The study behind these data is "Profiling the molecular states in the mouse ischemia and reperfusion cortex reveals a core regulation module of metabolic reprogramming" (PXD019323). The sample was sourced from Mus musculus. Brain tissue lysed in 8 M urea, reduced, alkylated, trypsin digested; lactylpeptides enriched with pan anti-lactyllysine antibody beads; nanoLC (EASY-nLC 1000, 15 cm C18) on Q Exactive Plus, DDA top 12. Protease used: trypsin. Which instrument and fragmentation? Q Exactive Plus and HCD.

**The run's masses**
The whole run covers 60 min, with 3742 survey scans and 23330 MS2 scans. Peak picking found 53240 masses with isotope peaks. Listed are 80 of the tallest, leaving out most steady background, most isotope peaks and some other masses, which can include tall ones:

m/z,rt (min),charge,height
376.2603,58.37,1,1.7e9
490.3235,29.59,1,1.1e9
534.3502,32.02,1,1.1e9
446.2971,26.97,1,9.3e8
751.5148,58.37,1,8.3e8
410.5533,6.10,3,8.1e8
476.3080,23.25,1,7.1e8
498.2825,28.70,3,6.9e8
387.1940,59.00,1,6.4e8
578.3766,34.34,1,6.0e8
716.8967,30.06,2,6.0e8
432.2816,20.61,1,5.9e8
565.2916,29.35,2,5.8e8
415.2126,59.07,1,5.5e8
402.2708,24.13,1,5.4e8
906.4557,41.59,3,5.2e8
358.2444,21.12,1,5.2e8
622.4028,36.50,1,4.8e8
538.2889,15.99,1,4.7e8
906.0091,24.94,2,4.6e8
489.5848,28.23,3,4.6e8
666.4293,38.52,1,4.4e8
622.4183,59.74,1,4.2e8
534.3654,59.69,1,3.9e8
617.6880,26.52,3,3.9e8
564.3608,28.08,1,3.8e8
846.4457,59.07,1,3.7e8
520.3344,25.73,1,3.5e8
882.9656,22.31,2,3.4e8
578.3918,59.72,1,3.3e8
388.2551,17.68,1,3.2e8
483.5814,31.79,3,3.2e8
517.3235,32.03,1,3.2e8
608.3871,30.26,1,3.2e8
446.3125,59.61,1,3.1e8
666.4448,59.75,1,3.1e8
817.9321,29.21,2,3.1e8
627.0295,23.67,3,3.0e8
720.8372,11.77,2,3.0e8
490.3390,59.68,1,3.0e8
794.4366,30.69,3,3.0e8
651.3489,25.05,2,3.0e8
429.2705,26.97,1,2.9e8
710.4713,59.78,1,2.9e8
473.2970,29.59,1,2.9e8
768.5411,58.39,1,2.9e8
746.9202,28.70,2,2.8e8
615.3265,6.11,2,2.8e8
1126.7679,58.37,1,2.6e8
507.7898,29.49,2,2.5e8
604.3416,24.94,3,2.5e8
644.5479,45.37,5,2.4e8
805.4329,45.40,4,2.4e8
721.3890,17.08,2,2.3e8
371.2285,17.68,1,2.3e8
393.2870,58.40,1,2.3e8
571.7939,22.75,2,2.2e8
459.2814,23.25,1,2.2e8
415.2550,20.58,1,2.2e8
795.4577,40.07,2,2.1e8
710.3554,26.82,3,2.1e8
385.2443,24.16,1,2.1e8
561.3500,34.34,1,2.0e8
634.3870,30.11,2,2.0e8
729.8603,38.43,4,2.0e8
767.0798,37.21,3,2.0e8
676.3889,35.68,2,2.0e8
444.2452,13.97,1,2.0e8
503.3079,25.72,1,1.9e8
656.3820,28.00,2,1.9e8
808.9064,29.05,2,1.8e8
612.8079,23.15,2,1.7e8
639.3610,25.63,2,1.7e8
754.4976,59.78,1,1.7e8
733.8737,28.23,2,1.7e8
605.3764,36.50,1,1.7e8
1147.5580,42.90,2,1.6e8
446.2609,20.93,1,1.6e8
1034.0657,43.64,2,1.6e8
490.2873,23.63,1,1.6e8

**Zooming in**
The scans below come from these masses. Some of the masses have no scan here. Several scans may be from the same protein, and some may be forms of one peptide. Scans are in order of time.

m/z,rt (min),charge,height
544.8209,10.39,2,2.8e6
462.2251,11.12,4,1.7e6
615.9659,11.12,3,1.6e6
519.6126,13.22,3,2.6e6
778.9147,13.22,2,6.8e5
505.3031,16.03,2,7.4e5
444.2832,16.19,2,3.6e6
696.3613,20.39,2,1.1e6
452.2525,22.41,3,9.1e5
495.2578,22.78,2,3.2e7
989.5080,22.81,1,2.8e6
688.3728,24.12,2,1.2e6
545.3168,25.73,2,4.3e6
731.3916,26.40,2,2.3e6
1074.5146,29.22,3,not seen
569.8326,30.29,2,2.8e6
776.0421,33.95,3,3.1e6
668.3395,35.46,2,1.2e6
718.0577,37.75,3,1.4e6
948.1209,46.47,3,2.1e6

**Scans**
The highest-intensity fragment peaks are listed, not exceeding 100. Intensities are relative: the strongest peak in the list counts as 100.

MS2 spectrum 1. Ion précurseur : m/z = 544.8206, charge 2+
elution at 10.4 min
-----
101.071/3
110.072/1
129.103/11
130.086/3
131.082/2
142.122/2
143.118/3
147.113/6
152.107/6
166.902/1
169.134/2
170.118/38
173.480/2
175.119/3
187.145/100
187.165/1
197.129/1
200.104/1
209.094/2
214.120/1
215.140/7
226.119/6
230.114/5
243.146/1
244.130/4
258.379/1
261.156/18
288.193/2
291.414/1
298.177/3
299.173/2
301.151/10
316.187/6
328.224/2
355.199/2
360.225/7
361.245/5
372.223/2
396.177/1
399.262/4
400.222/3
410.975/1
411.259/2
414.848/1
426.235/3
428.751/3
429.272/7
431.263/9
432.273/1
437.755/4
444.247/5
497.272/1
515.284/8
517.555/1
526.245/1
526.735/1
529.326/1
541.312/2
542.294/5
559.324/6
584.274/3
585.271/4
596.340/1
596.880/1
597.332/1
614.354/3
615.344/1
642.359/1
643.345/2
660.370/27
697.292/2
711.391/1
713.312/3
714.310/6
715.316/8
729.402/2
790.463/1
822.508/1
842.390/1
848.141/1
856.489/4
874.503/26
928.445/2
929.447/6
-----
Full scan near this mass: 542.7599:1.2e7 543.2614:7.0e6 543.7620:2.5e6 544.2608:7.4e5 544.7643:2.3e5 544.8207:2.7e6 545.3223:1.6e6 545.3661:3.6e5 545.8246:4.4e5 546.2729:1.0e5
Peak identities: 101.071 (imm Q); 129.103 (y1-18); 130.086 (y1-17); 147.113 (y1); 187.145 (a2); 197.129 (b2-18); 200.104 (QA internal); 214.120 (VN internal); 215.140 (b2); 230.114 (TQ internal); 243.146 (y2-18); 244.130 (y2-17); 261.156 (y2); 288.193 (K(+86.04)T-28 internal); 298.177 (K(+86.04)T-18 internal); 299.173 (QAV internal); 301.151 (TQA internal); 316.187 (K(+86.04)T internal); 328.224 (LK(+86.04) internal); 360.225 (y3); 400.222 (TQAV internal); 411.259 (b3-18); 426.235 (K(+86.04)TQ-18 internal); 428.751 (y7-18^2); 429.272 (b3); 431.263 (y4); 437.755 (y7^2); 444.247 (K(+86.04)TQ internal); 515.284 (K(+86.04)TQA internal); 542.294 (y5-17); 559.324 (y5); 642.359 (y6-18); 643.345 (y6-17); 660.370 (y6); 856.489 (y7-18); 874.503 (y7)
Proposed sequence: TLK(+86.04)TQAVNK
Posterior probability: 0.90

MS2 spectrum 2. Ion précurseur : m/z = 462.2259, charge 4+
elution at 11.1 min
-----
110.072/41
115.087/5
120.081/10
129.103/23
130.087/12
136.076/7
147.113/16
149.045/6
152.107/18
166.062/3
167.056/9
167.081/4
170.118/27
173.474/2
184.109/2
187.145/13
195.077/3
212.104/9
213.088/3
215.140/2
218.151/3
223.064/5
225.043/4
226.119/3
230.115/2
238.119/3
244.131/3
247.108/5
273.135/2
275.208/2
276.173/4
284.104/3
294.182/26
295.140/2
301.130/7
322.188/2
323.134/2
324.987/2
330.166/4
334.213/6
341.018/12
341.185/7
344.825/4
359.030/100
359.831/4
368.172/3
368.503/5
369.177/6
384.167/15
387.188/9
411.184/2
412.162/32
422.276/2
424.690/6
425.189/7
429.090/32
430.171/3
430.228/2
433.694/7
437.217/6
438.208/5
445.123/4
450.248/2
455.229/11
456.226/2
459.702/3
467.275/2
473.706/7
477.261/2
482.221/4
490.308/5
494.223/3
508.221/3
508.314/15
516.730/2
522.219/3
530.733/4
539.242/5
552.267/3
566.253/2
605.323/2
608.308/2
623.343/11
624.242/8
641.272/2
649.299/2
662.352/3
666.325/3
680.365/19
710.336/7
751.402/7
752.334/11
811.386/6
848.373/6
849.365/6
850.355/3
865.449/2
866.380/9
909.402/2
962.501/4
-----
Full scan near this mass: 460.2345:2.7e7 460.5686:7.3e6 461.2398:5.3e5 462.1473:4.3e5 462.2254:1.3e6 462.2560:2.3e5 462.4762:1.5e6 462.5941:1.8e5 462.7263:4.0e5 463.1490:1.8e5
Peak identities: 110.072 (imm H); 120.081 (imm F); 129.103 (y1-18); 130.087 (y1-17); 136.076 (imm Y); 147.113 (y1); 276.173 (y2-18); 294.182 (y2); 341.185 (PDK internal); 387.188 (GDK(+86.04) internal); 412.162 (b3-18); 430.171 (b3); 433.694 (b7-18^2); 455.229 (PDKN internal); 482.221 (b8-18^2); 490.308 (y3-18); 508.314 (y3); 539.242 (b9-18^2); 605.323 (y4-18); 623.343 (y4); 624.242 (b5-18); 662.352 (y5-18); 666.325 (PDKNPN internal); 680.365 (y5); 751.402 (y6); 752.334 (b6-18); 865.449 (y7); 866.380 (b7-18); 962.501 (y8)
Proposed sequence: EYHPDKNPNAGDK(+86.04)FK
Posterior probability: 0.90

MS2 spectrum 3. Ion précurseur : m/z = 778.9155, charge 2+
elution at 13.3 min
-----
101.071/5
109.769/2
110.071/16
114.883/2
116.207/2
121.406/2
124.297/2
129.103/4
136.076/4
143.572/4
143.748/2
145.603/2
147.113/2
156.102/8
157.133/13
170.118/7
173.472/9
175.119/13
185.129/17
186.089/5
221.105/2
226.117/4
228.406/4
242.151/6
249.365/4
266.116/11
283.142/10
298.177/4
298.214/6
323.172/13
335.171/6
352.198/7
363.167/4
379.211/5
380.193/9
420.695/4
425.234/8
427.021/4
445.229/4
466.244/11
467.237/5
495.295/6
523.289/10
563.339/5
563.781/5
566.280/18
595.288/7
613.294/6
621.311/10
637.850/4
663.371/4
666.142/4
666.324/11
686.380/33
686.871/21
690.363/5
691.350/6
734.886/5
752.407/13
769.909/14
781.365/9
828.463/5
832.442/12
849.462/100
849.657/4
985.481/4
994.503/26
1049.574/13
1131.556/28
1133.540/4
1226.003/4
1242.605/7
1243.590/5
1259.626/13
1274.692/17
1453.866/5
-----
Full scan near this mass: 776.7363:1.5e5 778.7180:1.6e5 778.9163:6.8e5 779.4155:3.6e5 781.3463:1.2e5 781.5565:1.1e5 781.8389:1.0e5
Peak identities: 101.071 (imm Q); 110.071 (imm H); 136.076 (imm Y); 157.133 (a2); 175.119 (y1); 185.129 (b2); 298.214 (b3); 379.211 (LQH internal); 466.244 (y3); 563.339 (b5); 566.280 (y8^2); 595.288 (y4); 621.311 (y9-18^2); 666.324 (y5); 734.886 (y11-17^2); 769.909 (prec-18^2); 994.503 (y7); 1131.556 (y8); 1242.605 (y9-17); 1259.626 (y9)
Proposed sequence: ALLQHK(+86.04)NAEYQR
Posterior probability: 0.90

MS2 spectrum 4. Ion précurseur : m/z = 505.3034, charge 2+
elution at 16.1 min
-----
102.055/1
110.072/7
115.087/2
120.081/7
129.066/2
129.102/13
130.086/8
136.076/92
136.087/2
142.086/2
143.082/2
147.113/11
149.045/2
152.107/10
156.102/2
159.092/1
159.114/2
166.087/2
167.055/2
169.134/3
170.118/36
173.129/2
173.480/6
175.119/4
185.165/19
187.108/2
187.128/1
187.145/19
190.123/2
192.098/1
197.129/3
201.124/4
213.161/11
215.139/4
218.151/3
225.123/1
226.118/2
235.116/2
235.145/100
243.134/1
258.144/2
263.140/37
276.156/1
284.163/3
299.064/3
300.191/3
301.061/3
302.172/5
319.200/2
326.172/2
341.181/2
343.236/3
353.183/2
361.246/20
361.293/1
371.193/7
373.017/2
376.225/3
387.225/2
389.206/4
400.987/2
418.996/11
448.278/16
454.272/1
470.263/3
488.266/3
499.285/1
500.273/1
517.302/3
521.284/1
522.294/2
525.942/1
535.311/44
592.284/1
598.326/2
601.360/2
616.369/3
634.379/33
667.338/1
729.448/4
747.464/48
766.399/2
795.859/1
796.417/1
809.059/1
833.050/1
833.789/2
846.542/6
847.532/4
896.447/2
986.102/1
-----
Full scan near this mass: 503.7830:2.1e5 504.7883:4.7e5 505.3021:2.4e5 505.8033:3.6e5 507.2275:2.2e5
Peak identities: 129.102 (y1-18); 130.086 (y1-17); 136.076 (imm Y); 147.113 (y1); 159.114 (VS-28 internal); 185.165 (VI-28 internal); 187.108 (VS internal); 213.161 (VI internal); 235.145 (a2); 263.140 (b2); 284.163 (SK(+86.04)-18 internal); 300.191 (IVS internal); 302.172 (SK(+86.04) internal); 343.236 (y2-18); 361.246 (y2); 371.193 (SSK(+86.04)-18 internal); 376.225 (b3); 387.225 (IVSS internal); 389.206 (SSK(+86.04) internal); 448.278 (y3); 517.302 (y4-18); 535.311 (y4); 616.369 (y5-18); 634.379 (y5); 729.448 (y6-18); 747.464 (y6)
Proposed sequence: YVIVSSK(+86.04)K
Posterior probability: 0.90

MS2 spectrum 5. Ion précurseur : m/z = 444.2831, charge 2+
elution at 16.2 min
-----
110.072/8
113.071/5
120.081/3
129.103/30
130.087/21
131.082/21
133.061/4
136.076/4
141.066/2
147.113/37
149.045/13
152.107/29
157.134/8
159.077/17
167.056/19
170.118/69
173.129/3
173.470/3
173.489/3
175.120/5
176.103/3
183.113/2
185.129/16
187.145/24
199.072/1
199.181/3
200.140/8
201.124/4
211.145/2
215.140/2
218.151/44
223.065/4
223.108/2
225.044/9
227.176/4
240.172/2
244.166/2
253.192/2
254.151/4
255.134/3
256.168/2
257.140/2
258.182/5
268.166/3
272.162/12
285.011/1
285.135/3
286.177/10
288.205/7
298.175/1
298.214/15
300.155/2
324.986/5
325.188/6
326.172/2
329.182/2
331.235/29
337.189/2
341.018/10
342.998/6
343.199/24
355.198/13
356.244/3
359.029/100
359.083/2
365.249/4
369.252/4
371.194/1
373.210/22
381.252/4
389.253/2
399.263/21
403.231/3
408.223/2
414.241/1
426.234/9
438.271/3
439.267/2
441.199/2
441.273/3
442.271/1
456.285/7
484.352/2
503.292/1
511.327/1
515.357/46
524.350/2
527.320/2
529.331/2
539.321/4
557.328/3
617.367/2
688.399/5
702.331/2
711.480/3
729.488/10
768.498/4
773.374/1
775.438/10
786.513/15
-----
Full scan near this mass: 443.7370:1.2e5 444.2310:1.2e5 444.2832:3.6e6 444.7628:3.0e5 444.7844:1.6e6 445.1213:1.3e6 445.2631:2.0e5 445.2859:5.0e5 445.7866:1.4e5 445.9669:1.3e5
Peak identities: 129.103 (y1-18); 130.087 (y1-17); 131.082 (a2); 141.066 (b2-18); 147.113 (y1); 159.077 (b2); 200.140 (y2-18); 201.124 (y2-17); 218.151 (y2); 258.182 (y5^2); 298.214 (ALL internal); 331.235 (y3); 343.199 (GK(+86.04)A internal); 355.198 (b3-18); 365.249 (y6^2); 369.252 (ALLA internal); 373.210 (b3); 399.263 (K(+86.04)AL internal); 426.234 (b4-18); 456.285 (GK(+86.04)AL internal); 515.357 (y5); 539.321 (b5-18); 557.328 (b5); 729.488 (y6); 786.513 (y7)
Proposed sequence: TGK(+86.04)ALLAK
Posterior probability: 0.90

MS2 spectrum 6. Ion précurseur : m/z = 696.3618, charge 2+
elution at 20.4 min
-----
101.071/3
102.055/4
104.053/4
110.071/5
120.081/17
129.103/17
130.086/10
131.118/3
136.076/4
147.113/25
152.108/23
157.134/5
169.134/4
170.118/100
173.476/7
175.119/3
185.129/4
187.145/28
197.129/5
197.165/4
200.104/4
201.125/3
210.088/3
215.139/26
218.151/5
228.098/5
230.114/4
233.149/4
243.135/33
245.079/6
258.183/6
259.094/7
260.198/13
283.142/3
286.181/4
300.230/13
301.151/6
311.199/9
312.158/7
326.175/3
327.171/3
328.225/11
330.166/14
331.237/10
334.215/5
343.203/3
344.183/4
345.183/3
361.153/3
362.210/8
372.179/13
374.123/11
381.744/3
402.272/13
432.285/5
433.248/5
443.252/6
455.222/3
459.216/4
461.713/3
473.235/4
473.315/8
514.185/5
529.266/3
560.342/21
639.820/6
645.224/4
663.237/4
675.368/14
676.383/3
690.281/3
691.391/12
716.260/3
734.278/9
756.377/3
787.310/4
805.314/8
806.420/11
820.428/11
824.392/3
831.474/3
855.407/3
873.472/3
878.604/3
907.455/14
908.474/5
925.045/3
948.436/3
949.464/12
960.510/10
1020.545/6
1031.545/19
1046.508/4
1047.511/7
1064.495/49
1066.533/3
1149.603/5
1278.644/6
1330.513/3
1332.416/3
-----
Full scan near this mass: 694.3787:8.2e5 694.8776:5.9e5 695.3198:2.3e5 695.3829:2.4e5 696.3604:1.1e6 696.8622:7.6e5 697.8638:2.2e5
Peak identities: 102.055 (imm E); 104.053 (imm M); 129.103 (y1-18); 130.086 (y1-17); 147.113 (y1); 230.114 (SAA internal); 260.198 (y2); 300.230 (a2); 301.151 (SAAA internal); 311.199 (b2-17); 328.225 (b2); 331.237 (y3); 361.153 (MSAA internal); 374.123 (DEE internal); 402.272 (y4); 443.252 (b3); 473.315 (y5); 560.342 (y6); 639.820 (y11^2); 691.391 (y7); 820.428 (y8); 949.464 (y9); 1064.495 (y10); 1278.644 (y11)
Proposed sequence: LK(+86.04)DEEMSAAAIK
Posterior probability: 0.90

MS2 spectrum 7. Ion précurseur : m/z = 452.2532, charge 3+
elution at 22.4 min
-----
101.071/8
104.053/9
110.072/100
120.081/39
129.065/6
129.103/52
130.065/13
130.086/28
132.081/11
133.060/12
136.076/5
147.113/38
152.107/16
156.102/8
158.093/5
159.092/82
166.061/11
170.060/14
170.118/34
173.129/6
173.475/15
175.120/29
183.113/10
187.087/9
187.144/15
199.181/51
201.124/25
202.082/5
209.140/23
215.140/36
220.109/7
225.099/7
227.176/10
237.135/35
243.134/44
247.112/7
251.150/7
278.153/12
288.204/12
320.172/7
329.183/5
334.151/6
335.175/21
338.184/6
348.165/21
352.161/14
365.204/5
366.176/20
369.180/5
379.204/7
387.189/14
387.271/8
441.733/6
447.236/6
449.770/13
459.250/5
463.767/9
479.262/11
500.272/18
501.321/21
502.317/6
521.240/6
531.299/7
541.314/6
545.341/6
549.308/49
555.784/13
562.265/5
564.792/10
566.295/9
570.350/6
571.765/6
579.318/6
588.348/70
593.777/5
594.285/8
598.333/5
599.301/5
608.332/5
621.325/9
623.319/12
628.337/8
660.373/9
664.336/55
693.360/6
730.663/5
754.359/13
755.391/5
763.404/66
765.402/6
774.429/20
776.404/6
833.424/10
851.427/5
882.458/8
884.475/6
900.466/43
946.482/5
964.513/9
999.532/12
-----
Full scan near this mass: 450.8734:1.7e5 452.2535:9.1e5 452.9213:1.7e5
Peak identities: 104.053 (imm M); 110.072 (imm H); 129.103 (y1-18); 130.086 (y1-17); 147.113 (y1); 199.181 (a2); 227.176 (b2); 278.153 (y2); 335.175 (y3); 348.165 (EVH-18 internal); 352.161 (HVD internal); 366.176 (EVH internal); 387.189 (DK(+86.04)G internal); 441.733 (y7-18^2); 479.262 (LEVH internal); 500.272 (y8^2); 531.299 (y4-18); 549.308 (y4); 555.784 (y9-18^2); 564.792 (y9^2); 566.295 (HVDK(+86.04) internal); 664.336 (y5); 763.404 (y6); 882.458 (y7-18); 900.466 (y7); 999.532 (y8)
Proposed sequence: ILEVHVDK(+86.04)GMK
Posterior probability: 0.90

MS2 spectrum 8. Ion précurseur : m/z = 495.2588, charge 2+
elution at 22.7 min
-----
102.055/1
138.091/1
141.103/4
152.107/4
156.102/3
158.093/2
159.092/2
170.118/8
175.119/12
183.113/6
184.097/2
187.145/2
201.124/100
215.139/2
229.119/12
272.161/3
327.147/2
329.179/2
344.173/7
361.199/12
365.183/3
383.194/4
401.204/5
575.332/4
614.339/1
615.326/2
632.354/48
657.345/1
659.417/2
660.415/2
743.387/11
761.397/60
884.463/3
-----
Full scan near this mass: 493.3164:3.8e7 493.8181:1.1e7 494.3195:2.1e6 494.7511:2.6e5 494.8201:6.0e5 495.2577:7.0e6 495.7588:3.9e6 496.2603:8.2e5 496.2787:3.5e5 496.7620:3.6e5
Peak identities: 102.055 (imm E); 158.093 (y1-17); 159.092 (imm W); 175.119 (y1); 201.124 (a2); 229.119 (b2); 272.161 (GK(+86.04) internal); 344.173 (y2-17); 361.199 (y2); 383.194 (EGK(+86.04)-18 internal); 401.204 (EGK(+86.04) internal); 575.332 (y3); 614.339 (y4-18); 615.326 (y4-17); 632.354 (y4); 743.387 (y5-18); 761.397 (y5)
Proposed sequence: DLEGK(+86.04)WR
Posterior probability: 0.90

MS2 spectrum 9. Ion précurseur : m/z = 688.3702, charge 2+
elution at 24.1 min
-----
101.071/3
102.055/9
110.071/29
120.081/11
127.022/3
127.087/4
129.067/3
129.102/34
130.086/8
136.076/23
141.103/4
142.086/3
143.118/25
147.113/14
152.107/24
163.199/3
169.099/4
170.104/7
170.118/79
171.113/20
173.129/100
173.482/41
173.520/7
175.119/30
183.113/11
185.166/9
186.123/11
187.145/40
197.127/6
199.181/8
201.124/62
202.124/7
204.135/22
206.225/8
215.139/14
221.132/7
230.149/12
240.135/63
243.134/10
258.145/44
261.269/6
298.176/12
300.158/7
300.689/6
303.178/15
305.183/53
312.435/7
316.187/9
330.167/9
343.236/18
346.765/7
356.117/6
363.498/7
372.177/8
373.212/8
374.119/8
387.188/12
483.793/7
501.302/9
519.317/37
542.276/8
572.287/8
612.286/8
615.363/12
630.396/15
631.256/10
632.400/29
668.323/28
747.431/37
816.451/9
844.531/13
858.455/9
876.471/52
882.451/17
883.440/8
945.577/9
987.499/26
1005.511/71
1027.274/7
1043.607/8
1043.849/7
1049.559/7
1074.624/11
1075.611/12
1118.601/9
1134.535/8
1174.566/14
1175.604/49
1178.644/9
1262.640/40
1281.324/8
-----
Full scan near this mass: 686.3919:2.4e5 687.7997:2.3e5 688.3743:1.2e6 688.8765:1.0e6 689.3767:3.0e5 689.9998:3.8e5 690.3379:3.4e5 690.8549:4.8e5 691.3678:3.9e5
Peak identities: 102.055 (imm E); 129.102 (y1-18); 130.086 (y1-17); 143.118 (GL-28 internal); 147.113 (y1); 171.113 (GL internal); 173.129 (a2); 183.113 (b2-18); 186.123 (y2-18); 201.124 (b2); 204.135 (y2); 215.139 (LE-28 internal); 230.149 (a3); 240.135 (b3-18); 243.134 (LE internal); 258.145 (b3); 298.176 (K(+86.04)T-18 internal); 300.158 (GLE internal); 305.183 (y3); 316.187 (K(+86.04)T internal); 372.177 (LEE internal); 373.212 (K(+86.04)TG internal); 374.119 (EED internal); 387.188 (SGLE internal); 501.302 (y4-18); 519.317 (y4); 615.363 (y5-17); 632.400 (y5); 747.431 (y6); 858.455 (y7-18); 876.471 (y7); 987.499 (y8-18); 1005.511 (y8); 1118.601 (y9); 1175.604 (y10); 1262.640 (y11)
Proposed sequence: ISGLEEDLK(+86.04)TGK
Posterior probability: 0.90

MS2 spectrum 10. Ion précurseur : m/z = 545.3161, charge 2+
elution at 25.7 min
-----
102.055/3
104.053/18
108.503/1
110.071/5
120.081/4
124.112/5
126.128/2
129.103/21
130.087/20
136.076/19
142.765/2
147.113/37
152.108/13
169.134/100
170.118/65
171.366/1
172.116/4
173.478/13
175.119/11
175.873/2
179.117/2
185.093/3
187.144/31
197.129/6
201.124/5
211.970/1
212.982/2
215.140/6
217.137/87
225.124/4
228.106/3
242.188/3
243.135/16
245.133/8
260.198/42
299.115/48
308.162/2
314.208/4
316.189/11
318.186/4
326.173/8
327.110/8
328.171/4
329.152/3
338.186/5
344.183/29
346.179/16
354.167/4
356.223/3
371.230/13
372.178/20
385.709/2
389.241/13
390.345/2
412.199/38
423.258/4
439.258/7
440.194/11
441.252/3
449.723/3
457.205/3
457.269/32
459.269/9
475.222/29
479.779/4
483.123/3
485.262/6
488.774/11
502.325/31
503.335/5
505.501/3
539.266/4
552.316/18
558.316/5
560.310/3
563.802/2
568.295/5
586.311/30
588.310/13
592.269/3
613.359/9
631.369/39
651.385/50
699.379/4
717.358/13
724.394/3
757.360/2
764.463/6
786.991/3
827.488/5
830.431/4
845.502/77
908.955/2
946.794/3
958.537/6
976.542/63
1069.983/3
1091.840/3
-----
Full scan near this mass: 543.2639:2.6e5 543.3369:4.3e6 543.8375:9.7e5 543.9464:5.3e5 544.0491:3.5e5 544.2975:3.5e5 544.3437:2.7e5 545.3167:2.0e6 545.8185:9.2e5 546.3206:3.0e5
Peak identities: 102.055 (imm E); 104.053 (imm M); 129.103 (y1-18); 130.087 (y1-17); 147.113 (y1); 217.137 (a2); 242.188 (y2-18); 245.133 (b2); 260.198 (y2); 316.189 (y5^2); 354.167 (ELE-18 internal); 371.230 (y3-18); 372.178 (ELE internal); 389.241 (y3); 423.258 (y6^2); 439.258 (K(+86.04)EL-18 internal); 441.252 (b3-18); 457.269 (K(+86.04)EL internal); 459.269 (b3); 475.222 (MK(+86.04)E internal); 485.262 (ELEI internal); 488.774 (y7^2); 502.325 (y4); 560.310 (a4); 586.311 (K(+86.04)ELE internal); 588.310 (b4); 613.359 (y5-18); 631.369 (y5); 827.488 (y6-18); 830.431 (b6); 845.502 (y6); 958.537 (y7-18); 976.542 (y7)
Proposed sequence: IMK(+86.04)ELEIK
Posterior probability: 0.90

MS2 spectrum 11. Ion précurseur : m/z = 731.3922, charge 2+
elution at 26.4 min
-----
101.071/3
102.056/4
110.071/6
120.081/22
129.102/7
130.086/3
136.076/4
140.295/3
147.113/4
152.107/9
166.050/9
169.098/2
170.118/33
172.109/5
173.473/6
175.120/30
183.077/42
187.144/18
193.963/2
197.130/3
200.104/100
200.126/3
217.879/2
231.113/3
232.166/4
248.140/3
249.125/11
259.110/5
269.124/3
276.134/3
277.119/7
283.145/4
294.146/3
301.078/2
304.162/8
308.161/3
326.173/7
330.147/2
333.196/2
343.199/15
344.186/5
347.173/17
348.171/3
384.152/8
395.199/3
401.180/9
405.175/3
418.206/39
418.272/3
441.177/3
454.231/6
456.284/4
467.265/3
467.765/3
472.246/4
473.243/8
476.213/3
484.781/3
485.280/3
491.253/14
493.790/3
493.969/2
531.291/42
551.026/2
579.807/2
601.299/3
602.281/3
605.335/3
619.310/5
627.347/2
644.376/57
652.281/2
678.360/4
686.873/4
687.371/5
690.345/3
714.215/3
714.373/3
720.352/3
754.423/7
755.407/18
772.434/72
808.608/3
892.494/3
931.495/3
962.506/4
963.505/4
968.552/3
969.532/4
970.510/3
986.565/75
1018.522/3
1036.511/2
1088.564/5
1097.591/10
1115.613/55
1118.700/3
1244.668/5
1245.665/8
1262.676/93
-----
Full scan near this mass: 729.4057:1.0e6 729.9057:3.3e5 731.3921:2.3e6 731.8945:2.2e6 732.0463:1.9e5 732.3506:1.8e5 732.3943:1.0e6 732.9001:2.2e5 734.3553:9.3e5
Peak identities: 101.071 (imm Q); 102.056 (imm E); 120.081 (imm F); 172.109 (a2); 175.120 (y1); 183.077 (b2-17); 200.104 (b2); 248.140 (QF-28 internal); 249.125 (FE-28 internal); 259.110 (FE-18 internal); 276.134 (QF internal); 277.119 (FE internal); 304.162 (y2); 326.173 (EK(+86.04)-18 internal); 330.147 (b3-17); 343.199 (K(+86.04)Q internal); 344.186 (EK(+86.04) internal); 347.173 (b3); 401.180 (y3-17); 405.175 (QFE internal); 418.206 (y3); 456.284 (K(+86.04)QL internal); 473.243 (FEK(+86.04)-18 internal); 476.213 (b4); 484.781 (y7-18^2); 485.280 (y7-18^2 iso1); 491.253 (FEK(+86.04) internal); 493.790 (y7^2); 531.291 (y4); 579.807 (b9^2); 619.310 (QFEK(+86.04) internal); 627.347 (y5-17); 644.376 (y5); 686.873 (y10-18^2); 687.371 (y10-18^2 iso1); 690.345 (b5); 754.423 (y6-18); 755.407 (y6-17); 772.434 (y6); 931.495 (b7); 968.552 (y7-18); 969.532 (y7-17); 986.565 (y7); 1097.591 (y8-18); 1115.613 (y8); 1244.668 (y9-18); 1262.676 (y9)
Proposed sequence: AQFEK(+86.04)QLLNER
Posterior probability: 0.90

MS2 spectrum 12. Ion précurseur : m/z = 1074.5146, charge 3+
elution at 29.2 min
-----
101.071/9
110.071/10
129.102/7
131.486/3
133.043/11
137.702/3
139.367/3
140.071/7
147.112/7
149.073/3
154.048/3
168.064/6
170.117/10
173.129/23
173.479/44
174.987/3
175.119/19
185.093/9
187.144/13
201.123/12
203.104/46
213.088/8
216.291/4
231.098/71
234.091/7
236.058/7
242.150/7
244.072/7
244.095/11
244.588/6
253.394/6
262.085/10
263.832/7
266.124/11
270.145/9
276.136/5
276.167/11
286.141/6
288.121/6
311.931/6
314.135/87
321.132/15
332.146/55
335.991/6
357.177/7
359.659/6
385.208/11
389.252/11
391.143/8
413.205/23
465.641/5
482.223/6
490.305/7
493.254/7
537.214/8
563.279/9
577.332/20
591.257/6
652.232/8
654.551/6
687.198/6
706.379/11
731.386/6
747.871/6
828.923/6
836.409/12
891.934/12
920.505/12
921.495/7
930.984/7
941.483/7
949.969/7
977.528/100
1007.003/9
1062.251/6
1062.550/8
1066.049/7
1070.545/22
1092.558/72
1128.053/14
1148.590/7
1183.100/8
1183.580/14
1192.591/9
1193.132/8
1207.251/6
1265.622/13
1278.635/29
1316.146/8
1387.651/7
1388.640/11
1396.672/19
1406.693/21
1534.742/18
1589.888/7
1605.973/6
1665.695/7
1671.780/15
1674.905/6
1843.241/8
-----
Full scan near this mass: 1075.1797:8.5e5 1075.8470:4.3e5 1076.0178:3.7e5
Peak identities: 101.071 (imm Q); 110.071 (imm H); 133.043 (imm C(cam)); 173.129 (TV-28 internal); 175.119 (y1); 201.123 (TV internal); 203.104 (a2); 213.088 (b2-18); 231.098 (b2); 234.091 (C(+57.02)T-28 internal); 242.150 (GAL internal); 244.095 (QD internal); 262.085 (C(+57.02)T internal); 266.124 (QH internal); 276.136 (FQ internal); 276.167 (y2); 314.135 (b3-18); 332.146 (b3); 357.177 (DGAL internal); 389.252 (y3); 413.205 (b4-18); 493.254 (VQHQ internal); 537.214 (C(+57.02)TFQ internal); 577.332 (y5); 706.379 (y6); 836.409 (y13^2); 920.505 (y7); 949.969 (y15^2); 977.528 (y8); 1070.545 (y18^2); 1092.558 (y9); 1128.053 (y19^2); 1183.580 (y20-17^2); 1265.622 (y21^2); 1278.635 (y10); 1316.146 (y22^2); 1387.651 (y23-17^2); 1406.693 (y11); 1534.742 (y12)
Proposed sequence: TETVC(+57.02)TFQDGALVQHQQWDGK(+86.04)ESTITR
Posterior probability: 0.90

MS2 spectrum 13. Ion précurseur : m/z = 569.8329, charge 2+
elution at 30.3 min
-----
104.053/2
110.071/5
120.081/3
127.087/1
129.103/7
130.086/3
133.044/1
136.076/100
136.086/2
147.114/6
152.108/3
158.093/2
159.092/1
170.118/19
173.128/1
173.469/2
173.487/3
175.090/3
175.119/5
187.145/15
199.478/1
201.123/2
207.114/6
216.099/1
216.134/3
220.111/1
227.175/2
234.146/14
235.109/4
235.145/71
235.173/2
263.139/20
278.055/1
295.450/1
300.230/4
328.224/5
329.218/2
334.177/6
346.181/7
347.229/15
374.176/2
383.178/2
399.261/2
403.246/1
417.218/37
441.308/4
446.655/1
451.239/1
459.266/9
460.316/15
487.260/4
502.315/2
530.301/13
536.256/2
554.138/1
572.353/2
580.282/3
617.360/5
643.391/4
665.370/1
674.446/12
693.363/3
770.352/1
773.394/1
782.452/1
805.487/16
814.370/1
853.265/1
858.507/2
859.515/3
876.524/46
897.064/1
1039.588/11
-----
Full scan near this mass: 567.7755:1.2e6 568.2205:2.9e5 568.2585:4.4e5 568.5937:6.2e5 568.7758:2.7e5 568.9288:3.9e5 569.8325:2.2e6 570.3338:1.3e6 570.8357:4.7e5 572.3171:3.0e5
Peak identities: 104.053 (imm M); 129.103 (y1-18); 130.086 (y1-17); 136.076 (imm Y); 147.114 (y1); 173.128 (LS-28 internal); 201.123 (LS internal); 207.114 (YA-28 internal); 216.134 (y2-18); 227.175 (LL internal); 234.146 (y2); 235.109 (YA internal); 235.145 (a2); 263.139 (b2); 300.230 (K(+86.04)L-28 internal); 328.224 (K(+86.04)L internal); 329.218 (y3-18); 334.177 (b3); 346.181 (MK(+86.04) internal); 347.229 (y3); 403.246 (y6^2); 417.218 (AMK(+86.04) internal); 441.308 (K(+86.04)LL internal); 459.266 (MK(+86.04)L internal); 460.316 (y4); 530.301 (AMK(+86.04)L internal); 572.353 (MK(+86.04)LL internal); 580.282 (YAMK(+86.04) internal); 674.446 (y5); 805.487 (y6); 858.507 (y7-18); 876.524 (y7); 1039.588 (y8)
Proposed sequence: VYAMK(+86.04)LLSK
Posterior probability: 0.90

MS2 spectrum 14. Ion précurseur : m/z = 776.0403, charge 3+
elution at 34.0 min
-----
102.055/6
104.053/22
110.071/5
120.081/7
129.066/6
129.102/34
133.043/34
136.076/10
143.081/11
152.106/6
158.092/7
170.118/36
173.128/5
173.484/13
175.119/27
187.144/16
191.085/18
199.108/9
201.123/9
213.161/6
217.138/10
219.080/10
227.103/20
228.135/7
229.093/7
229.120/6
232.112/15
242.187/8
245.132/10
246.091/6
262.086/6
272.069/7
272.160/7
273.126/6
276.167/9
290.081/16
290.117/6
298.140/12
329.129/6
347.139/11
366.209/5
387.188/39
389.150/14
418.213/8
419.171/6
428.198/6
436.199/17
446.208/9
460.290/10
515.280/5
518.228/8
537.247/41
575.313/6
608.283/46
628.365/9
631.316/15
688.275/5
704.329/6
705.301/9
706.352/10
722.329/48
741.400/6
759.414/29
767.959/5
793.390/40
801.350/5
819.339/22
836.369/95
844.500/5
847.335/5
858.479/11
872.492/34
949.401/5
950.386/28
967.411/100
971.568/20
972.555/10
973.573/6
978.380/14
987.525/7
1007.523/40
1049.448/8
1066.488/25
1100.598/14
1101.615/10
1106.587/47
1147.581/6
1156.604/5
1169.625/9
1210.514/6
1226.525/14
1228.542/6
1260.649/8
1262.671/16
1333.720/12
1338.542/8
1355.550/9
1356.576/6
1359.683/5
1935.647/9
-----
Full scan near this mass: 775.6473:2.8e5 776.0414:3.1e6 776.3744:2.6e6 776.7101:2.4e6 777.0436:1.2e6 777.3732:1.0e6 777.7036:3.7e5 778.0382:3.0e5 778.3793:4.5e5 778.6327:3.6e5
Peak identities: 102.055 (imm E); 104.053 (imm M); 133.043 (imm C(cam)); 158.092 (y1-17); 175.119 (y1); 199.108 (b4-17^2); 201.123 (VE-28 internal); 213.161 (IV internal); 217.138 (MI-28 internal); 229.093 (NN internal); 229.120 (VE internal); 242.187 (b2); 245.132 (MI internal); 246.091 (MN internal); 262.086 (TC(+57.02) internal); 272.069 (EC(+57.02)-18 internal); 272.160 (GK(+86.04) internal); 276.167 (y2); 290.081 (EC(+57.02) internal); 387.188 (DGK(+86.04) internal); 389.150 (VEC(+57.02) internal); 419.171 (y3-17); 436.199 (y3); 515.280 (KDGK(+86.04) internal); 518.228 (DGK(+86.04)M internal); 537.247 (y4); 608.283 (y5); 628.365 (b5); 705.301 (y6-17); 722.329 (y6); 741.400 (b6-18); 759.414 (b6); 819.339 (y7-17); 836.369 (y7); 844.500 (a7); 872.492 (b7); 949.401 (y8-18); 950.386 (y8-17); 967.411 (y8); 971.568 (b8); 1049.448 (y9-17); 1066.488 (y9); 1100.598 (b9); 1226.525 (y10); 1260.649 (b10); 1338.542 (y11-17); 1355.550 (y11); 1359.683 (b11)
Proposed sequence: LKDGK(+86.04)MIVEC(+57.02)VMNNATC(+57.02)TR
Posterior probability: 0.80
Close rivals: LK(+86.04)DGKMIVEC(+57.02)VMNNATC(+57.02)TR (confidence 0.05)
The fragments leave the site open.

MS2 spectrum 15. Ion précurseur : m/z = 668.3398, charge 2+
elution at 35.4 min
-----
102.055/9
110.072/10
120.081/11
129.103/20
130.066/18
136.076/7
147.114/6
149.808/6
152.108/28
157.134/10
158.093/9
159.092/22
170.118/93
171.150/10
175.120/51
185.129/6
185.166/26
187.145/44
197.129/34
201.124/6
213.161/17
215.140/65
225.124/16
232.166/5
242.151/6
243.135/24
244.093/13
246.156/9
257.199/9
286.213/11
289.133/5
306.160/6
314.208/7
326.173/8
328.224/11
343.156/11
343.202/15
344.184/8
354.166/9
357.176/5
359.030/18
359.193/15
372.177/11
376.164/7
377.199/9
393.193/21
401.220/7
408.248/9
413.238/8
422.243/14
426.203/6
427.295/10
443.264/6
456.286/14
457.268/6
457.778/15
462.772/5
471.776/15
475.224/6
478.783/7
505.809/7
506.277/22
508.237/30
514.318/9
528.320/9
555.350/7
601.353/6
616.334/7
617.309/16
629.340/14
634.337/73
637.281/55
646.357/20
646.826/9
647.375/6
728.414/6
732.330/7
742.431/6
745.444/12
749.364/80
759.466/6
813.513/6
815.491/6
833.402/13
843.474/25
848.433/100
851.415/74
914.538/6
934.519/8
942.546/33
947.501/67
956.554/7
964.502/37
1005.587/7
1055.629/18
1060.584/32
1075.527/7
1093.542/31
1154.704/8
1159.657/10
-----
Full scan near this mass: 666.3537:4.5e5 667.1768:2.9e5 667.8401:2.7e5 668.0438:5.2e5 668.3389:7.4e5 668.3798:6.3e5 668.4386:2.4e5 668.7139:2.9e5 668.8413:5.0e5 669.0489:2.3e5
Peak identities: 102.055 (a1); 158.093 (y1-17); 175.120 (y1); 215.140 (a2); 225.124 (b2-18); 243.135 (b2); 246.156 (y2); 344.184 (a3); 354.166 (b3-18); 372.177 (b3); 377.199 (y3); 457.268 (EIK(+86.04) internal); 475.224 (K(+86.04)EM internal); 508.237 (y4); 637.281 (y5); 833.402 (y6-18); 851.415 (y6); 964.502 (y7); 1075.527 (y8-18); 1093.542 (y8)
Proposed sequence: ELEIK(+86.04)EMMAR
Posterior probability: 0.90

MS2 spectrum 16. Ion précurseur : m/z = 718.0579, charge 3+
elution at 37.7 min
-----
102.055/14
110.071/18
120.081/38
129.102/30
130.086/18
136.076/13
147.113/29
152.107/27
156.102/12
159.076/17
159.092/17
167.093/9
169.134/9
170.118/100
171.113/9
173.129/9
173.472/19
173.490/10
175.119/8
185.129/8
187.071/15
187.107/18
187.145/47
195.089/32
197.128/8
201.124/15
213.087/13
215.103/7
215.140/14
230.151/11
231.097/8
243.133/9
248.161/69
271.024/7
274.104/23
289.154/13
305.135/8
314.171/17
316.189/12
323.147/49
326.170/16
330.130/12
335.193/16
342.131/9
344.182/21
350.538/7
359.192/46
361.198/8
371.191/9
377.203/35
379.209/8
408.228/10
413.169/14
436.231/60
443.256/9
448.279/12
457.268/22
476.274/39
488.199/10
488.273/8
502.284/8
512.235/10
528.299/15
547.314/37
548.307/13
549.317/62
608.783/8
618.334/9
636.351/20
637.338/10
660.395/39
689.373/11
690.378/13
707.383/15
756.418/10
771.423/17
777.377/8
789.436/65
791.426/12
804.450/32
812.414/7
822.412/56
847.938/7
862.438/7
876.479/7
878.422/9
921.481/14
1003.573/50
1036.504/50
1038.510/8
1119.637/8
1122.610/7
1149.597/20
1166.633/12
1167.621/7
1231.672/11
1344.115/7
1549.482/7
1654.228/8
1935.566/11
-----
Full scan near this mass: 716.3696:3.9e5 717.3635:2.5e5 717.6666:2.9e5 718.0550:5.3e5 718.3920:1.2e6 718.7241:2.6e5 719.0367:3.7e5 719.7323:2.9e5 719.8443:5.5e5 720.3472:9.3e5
Peak identities: 129.102 (y1-18); 130.086 (y1-17); 136.076 (imm Y); 147.113 (y1); 171.113 (b2); 215.140 (y3-17^2); 502.284 (y9^2); 637.338 (b13-18^2); 804.450 (y6); 822.412 (b8); 921.481 (b9); 1003.573 (y9); 1036.504 (b10); 1149.597 (b11); 1231.672 (y11)
Proposed sequence: GLTYKDSGVDIAAGNMLVK(+72.02)K
Posterior probability: 0.30
Close rivals: none of these (confidence 0.70)

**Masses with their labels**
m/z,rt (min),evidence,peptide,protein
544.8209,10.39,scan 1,TLK(+86.04)TQAVNK,Rock2 (or a close relative)
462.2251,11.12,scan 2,EYHPDKNPNAGDK(+86.04)FK,Dnaja2
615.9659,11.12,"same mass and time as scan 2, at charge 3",EYHPDKNPNAGDK(+86.04)FK,Dnaja2
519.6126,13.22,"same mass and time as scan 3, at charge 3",ALLQHK(+86.04)NAEYQR,Rock2
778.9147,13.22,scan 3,ALLQHK(+86.04)NAEYQR,Rock2
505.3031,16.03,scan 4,YVIVSSK(+86.04)K,Rock2
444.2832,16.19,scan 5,TGK(+86.04)ALLAK,Rock2
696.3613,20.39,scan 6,LK(+86.04)DEEMSAAAIK,Rock2
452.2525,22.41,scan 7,ILEVHVDK(+86.04)GMK,Dnaja2
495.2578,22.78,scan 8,DLEGK(+86.04)WR,Fabp5
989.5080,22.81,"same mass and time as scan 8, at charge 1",DLEGK(+86.04)WR,Fabp5
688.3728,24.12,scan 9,ISGLEEDLK(+86.04)TGK,Rock2
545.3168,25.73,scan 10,IMK(+86.04)ELEIK,Rock2
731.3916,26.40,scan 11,AQFEK(+86.04)QLLNER,Rock2
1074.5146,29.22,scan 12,TETVC(+57.02)TFQDGALVQHQQWDGK(+86.04)ESTITR,Fabp5
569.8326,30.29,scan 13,VYAMK(+86.04)LLSK,Rock2 (or a close relative)
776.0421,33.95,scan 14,LKDGK(+86.04)MIVEC(+57.02)VMNNATC(+57.02)TR (site uncertain),Fabp5
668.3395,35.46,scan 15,ELEIK(+86.04)EMMAR,Rock2
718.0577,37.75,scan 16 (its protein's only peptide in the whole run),GLTYKDSGVDIAAGNMLVK(+72.02)K (only a guess),"Gart, if the peptide is right (rests on one peptide)"
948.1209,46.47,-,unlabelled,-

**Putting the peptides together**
- Scans 1, 3, 4, 5, 6, 9, 10, 11, 13 and 15: 10 peptides of Rho-associated protein kinase 2 (Rock2, P70336). These scans cover residues 117-125, 506-517, 648-664, 944-956, 1006-1037 and 1174-1181 of its 1388 residues. 2 of the peptides could also come from a close relative.
- Scans 2 and 7: 2 peptides of DnaJ homolog subfamily A member 2 (Dnaja2, Q9QYJ0). These scans cover residues 34-48 and 216-226 of its 412 residues.
- Scans 8, 12 and 14: 3 peptides of Fatty acid-binding protein 5 (Fabp5, Q05816). These scans cover residues 6-12, 83-109 and 111-129 of its 135 residues.